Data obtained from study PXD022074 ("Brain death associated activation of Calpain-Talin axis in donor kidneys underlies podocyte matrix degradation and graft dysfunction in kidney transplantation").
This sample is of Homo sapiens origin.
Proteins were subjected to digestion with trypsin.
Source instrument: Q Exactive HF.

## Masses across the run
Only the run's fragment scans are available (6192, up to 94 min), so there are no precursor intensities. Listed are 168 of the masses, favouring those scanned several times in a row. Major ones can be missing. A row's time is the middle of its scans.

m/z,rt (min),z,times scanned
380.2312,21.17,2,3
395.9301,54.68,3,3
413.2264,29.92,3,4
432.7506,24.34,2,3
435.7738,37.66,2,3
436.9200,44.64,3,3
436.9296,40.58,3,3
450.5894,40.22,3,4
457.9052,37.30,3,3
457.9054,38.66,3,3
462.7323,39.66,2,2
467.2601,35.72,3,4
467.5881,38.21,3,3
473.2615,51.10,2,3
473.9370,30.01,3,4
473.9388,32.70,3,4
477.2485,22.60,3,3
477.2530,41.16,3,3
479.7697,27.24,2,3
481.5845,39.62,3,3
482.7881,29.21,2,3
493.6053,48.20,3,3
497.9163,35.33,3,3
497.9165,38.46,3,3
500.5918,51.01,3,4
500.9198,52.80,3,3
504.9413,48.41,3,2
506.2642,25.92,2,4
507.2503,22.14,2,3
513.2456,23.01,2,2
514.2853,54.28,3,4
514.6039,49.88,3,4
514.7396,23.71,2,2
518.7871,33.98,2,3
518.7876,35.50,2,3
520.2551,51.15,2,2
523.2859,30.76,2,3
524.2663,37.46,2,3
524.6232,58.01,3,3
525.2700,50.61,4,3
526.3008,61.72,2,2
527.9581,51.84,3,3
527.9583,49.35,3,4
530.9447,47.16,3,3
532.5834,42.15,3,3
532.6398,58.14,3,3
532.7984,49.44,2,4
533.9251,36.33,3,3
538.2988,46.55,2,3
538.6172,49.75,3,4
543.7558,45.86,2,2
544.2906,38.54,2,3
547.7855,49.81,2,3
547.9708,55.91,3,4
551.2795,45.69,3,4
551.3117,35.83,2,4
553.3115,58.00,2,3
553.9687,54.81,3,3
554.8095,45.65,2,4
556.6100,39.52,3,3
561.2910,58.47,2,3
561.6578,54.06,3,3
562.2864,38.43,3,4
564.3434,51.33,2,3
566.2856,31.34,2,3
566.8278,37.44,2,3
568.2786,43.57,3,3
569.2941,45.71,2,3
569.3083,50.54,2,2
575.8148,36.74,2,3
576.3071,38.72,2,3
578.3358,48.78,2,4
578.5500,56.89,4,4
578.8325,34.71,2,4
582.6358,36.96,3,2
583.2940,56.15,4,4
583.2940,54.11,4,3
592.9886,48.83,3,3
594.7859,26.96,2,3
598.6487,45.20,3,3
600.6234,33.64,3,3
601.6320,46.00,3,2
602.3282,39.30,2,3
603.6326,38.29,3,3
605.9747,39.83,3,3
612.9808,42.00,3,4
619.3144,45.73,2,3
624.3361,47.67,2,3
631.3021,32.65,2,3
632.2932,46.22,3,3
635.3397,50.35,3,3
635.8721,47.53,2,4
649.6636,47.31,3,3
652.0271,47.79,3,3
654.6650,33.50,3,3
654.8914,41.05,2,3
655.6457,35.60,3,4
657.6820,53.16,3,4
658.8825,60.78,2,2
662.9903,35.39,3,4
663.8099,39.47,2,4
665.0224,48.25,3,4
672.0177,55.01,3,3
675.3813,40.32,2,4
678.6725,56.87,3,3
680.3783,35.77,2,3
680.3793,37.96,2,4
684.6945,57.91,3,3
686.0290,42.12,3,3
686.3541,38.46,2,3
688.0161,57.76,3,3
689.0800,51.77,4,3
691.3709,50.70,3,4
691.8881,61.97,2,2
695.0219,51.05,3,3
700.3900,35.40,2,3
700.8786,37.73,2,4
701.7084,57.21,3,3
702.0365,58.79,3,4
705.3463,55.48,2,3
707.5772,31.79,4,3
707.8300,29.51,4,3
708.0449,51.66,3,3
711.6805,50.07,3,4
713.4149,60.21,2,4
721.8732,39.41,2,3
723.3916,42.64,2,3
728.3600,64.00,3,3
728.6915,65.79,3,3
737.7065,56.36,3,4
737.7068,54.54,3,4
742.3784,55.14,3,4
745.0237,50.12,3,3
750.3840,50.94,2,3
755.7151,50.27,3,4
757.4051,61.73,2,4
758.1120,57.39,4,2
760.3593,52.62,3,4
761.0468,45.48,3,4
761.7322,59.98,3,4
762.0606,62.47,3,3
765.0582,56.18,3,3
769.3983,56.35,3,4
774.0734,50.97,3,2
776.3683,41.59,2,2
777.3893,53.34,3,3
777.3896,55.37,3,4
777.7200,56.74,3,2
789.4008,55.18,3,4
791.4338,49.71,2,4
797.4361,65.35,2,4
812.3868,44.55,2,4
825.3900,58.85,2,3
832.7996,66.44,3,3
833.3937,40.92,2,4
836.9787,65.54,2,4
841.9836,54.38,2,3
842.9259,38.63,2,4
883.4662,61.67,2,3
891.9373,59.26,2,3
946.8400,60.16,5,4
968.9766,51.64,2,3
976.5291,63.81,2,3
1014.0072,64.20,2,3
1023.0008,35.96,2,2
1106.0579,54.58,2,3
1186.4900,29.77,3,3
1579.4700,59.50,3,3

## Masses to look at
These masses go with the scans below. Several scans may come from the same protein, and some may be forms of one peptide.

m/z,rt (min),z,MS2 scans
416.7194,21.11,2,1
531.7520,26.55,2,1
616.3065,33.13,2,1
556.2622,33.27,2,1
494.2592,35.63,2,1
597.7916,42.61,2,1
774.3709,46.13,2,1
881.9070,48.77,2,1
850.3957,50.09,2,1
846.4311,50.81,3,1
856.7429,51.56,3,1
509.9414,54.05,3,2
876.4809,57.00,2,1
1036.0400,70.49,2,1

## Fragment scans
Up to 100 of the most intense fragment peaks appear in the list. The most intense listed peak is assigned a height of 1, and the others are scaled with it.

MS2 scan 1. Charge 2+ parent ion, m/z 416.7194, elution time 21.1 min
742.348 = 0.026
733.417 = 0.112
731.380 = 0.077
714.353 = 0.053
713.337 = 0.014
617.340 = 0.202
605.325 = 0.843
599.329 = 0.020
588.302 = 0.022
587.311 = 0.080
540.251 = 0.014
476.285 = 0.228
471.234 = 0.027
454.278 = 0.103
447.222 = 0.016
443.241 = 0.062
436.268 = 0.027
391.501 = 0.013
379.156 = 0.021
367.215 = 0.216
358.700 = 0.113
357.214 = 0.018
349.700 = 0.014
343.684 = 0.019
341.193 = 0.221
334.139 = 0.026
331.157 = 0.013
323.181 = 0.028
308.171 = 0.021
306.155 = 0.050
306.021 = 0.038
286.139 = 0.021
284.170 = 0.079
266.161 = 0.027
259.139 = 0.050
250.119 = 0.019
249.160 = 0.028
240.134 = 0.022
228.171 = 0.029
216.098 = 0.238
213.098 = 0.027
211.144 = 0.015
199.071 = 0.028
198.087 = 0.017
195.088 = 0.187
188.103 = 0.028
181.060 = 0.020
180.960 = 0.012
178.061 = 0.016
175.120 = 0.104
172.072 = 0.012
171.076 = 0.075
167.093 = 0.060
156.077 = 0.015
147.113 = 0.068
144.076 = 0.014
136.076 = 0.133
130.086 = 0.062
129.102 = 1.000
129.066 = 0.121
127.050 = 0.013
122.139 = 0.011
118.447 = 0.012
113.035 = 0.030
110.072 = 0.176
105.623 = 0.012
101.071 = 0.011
Peak labels: 147.11 -> y1; 284.17 -> y2; 341.19 -> y3; 454.28 -> y4; 617.34 -> y5; 731.38 -> y6; 216.10 -> b2; 379.16 -> b3; 129.10 -> y1-H2O; 130.09 -> y1-NH3; 266.16 -> y2-H2O; 323.18 -> y3-H2O; 436.27 -> y4-H2O; 714.35 -> y6-NH3; 198.09 -> b2-H2O; 199.07 -> b2-NH3; 188.10 -> a2; 308.17 -> internal IGH; 471.23 -> internal YIGH; 110.07 -> imm(H); 136.08 -> imm(Y)
Proposed sequence: TNYIGHK
Certainty: near certain, 99%

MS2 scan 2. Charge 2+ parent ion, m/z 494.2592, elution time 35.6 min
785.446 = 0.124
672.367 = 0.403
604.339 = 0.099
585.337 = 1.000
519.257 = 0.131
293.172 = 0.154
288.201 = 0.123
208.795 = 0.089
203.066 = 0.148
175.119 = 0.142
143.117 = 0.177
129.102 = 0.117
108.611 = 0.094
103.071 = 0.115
Peak labels: 175.12 -> y1; 288.20 -> y2; 585.34 -> y5; 293.17 -> y5 2+; 672.37 -> y6; 785.45 -> y7; 203.07 -> b2
Proposed sequence: SDLSPAEIR
Certainty: near certain, 99%

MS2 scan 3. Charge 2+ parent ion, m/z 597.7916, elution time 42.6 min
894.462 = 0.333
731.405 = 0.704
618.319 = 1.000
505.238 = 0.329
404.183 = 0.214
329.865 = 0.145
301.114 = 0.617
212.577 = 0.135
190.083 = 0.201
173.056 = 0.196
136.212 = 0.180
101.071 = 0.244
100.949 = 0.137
Peak labels: 404.18 -> y4; 505.24 -> y5; 618.32 -> y6; 731.41 -> y7; 894.46 -> y8; 173.06 -> b2; 301.11 -> b3; 101.07 -> imm(Q)
Proposed sequence: DGQYLLTGGDR
Certainty: near certain, 99%

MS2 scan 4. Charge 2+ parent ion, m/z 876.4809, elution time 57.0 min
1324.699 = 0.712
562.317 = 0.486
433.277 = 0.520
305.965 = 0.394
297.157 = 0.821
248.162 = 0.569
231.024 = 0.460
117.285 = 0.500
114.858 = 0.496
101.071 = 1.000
Peak labels: 248.16 -> y2; 562.32 -> y5; 1324.70 -> y12; 297.16 -> b3-H2O; 101.07 -> imm(Q)
Proposed sequence: VSQLSSQYLALSNLTK
Certainty: toss-up, 60%
Competing matches: something unlisted, toss-up, 40%

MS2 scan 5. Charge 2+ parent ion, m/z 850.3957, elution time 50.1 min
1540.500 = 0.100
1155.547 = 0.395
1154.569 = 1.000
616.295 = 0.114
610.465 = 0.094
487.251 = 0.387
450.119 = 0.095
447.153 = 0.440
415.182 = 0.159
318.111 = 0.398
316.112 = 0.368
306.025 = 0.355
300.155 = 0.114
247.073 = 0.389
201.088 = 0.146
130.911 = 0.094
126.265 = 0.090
Peak labels: 487.25 -> y5; 616.30 -> y6; 1154.57 -> y11; 247.07 -> b2; 318.11 -> b3; 447.15 -> b4; 201.09 -> internal AE; 300.16 -> internal AEV; 316.11 -> internal DAE; 415.18 -> internal DAEV
Proposed sequence: MDAEVPDVNIEGPDAK
Certainty: very likely, 90%

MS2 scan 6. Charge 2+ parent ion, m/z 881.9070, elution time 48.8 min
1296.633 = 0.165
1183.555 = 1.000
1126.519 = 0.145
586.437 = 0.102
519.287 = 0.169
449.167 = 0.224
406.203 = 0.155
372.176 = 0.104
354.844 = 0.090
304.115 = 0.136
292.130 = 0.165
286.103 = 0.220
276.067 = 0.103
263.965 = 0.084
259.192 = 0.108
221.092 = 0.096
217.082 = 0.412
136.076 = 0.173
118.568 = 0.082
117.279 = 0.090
Peak labels: 406.20 -> y4; 519.29 -> y5; 1126.52 -> y10; 1183.56 -> y11; 1296.63 -> y12; 217.08 -> b2; 304.12 -> b3; 286.10 -> b3-H2O; 449.17 -> b4-H2O; 136.08 -> imm(Y)
Proposed sequence: SESYIGGNC(cam)YILSGSR
Certainty: very likely, 90%

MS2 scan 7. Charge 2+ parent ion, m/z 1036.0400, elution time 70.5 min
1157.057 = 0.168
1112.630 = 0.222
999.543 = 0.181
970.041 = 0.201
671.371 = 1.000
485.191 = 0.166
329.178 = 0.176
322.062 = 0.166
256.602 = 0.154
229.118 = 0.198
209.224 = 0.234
Peak labels: 671.37 -> y6; 999.54 -> y9; 1112.63 -> y10; 229.12 -> b2
Proposed sequence: IDSQWTDLLTNIPAVQEK
Certainty: toss-up, 60%
Competing matches: something unlisted, toss-up, 40%

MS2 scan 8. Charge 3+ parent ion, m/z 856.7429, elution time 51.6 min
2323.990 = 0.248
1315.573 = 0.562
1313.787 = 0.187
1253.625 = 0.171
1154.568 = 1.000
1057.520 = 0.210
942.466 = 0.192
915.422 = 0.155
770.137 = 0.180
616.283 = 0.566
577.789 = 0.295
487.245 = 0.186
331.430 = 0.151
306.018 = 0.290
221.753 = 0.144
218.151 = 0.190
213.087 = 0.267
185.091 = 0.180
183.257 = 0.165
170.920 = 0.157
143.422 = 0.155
Against scan 5, the neutral mass is about 868.43 Da heavier. Shared peaks include that scan's y5, y6 and y11. Shifted by that mass: that scan's b4 to 1315.57 (b13 here).
Peak labels: 218.15 -> y2; 487.25 -> y5; 616.28 -> y6; 1057.52 -> y10; 1154.57 -> y11; 577.79 -> y11 2+; 1253.63 -> y12; 1315.57 -> b13; 185.09 -> internal PD-CO; 213.09 -> internal PD
Proposed sequence: ADVDVSGPKMDAEVPDVNIEGPDAK
Certainty: very likely, 90%

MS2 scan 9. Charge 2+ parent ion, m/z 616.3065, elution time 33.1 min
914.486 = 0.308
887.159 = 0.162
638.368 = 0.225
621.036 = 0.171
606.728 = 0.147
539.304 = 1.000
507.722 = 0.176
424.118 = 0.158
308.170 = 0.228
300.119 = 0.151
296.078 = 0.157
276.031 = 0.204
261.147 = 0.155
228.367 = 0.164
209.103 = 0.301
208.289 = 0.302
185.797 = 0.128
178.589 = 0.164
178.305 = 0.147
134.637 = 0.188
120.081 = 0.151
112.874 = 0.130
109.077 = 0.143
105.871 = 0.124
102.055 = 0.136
Peak labels: 539.30 -> y4; 638.37 -> y5; 914.49 -> y7; 300.12 -> b3-H2O; 102.06 -> imm(E); 120.08 -> imm(F)
Proposed sequence: TSEEFVHINR
Certainty: very likely, 90%

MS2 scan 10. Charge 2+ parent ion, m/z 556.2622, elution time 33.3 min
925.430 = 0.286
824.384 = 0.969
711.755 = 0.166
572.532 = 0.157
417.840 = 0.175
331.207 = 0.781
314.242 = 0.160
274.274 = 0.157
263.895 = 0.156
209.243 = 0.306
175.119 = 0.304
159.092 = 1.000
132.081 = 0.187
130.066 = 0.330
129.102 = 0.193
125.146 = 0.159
Peak labels: 175.12 -> y1; 331.21 -> y3; 824.38 -> y7; 925.43 -> y8; 159.09 -> imm(W)
Proposed sequence: WTSYQDGVR
Certainty: near certain, 99%

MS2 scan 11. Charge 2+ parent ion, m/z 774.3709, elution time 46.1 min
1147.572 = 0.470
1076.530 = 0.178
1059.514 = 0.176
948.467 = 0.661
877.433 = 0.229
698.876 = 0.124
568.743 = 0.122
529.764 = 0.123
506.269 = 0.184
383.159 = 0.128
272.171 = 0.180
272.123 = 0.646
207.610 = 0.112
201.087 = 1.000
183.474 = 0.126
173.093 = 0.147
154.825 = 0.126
Peak labels: 272.17 -> y2; 506.27 -> y4; 877.43 -> y7; 948.47 -> y8; 1076.53 -> y9; 1147.57 -> y10; 201.09 -> b2; 272.12 -> b3; 1059.51 -> y9-NH3; 529.76 -> y9-H2O 2+; 383.16 -> b4-H2O; 173.09 -> a2
Proposed sequence: AEAEAQAEELSFPR
Certainty: near certain, 99%

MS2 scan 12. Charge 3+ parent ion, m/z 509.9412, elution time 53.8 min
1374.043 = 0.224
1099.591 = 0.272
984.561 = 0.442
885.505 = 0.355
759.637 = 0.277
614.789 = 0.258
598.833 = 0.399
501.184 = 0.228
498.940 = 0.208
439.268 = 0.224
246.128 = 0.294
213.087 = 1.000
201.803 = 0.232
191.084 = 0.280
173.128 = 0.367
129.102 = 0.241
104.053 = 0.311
Peak labels: 885.51 -> y8; 984.56 -> y9; 1099.59 -> y10; 598.83 -> y11 2+; 129.10 -> y1-H2O; 191.08 -> a2; 104.05 -> imm(M)
Proposed sequence: MSLPDVDLDLKGPK
Certainty: very likely, 90%

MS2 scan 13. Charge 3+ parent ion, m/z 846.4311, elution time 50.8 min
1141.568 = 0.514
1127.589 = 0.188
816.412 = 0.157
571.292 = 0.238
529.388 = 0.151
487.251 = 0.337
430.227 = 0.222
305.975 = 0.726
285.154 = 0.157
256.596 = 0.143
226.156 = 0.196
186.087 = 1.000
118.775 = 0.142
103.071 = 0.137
Peak labels: 430.23 -> y4; 487.25 -> y5; 816.41 -> y8; 1141.57 -> y11; 571.29 -> y11 2+; 186.09 -> b2; 285.15 -> b3; 226.16 -> internal PK
Proposed sequence: ANVDISAPKVDTNAPDLSLEGPEGK
Certainty: very likely, 90%

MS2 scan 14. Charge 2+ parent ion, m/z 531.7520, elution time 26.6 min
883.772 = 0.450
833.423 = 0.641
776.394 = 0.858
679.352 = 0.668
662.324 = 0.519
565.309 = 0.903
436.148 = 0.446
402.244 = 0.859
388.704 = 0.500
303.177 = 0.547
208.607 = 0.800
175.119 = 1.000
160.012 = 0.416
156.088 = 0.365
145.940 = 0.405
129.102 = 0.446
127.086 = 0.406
Peak labels: 175.12 -> y1; 303.18 -> y2; 402.24 -> y3; 565.31 -> y4; 679.35 -> y5; 776.39 -> y6; 388.70 -> y6 2+; 833.42 -> y7; 662.32 -> y5-NH3
Proposed sequence: DNGPNYVQR
Certainty: near certain, 99%

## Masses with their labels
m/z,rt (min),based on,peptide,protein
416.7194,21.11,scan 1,TNYIGHK,THBS1
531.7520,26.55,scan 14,DNGPNYVQR,AOC1
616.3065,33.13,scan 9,TSEEFVHINR,LRBA
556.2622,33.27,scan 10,WTSYQDGVR,SYNE1
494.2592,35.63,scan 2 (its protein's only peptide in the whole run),SDLSPAEIR,SLC28A1 (rests on one peptide)
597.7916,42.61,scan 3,DGQYLLTGGDR,LRBA
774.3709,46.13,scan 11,AEAEAQAEELSFPR,PC
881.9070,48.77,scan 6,SESYIGGNC(cam)YILSGSR,LRBA
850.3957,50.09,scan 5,MDAEVPDVNIEGPDAK,AHNAK
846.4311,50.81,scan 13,ANVDISAPKVDTNAPDLSLEGPEGK,AHNAK
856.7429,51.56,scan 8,ADVDVSGPKMDAEVPDVNIEGPDAK,AHNAK
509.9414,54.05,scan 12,MSLPDVDLDLKGPK,AHNAK
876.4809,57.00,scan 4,VSQLSSQYLALSNLTK (uncertain),"SYNE1, if the peptide is right"
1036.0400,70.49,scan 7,IDSQWTDLLTNIPAVQEK (uncertain),"SYNE1, if the peptide is right"

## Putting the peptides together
- Scans 3, 6 and 9: 3 peptides of Lipopolysaccharide-responsive and beige-like anchor protein (LRBA, P50851). These scans cover residues 2399-2408, 2647-2662 and 2790-2800 of its 2863 residues.
- Scans 5, 8, 12 and 13: 4 peptides of Neuroblast differentiation-associated protein AHNAK (AHNAK, Q09666). These scans cover residues 1025-1049, 1067-1080 and 1409-1433 of its 5890 residues.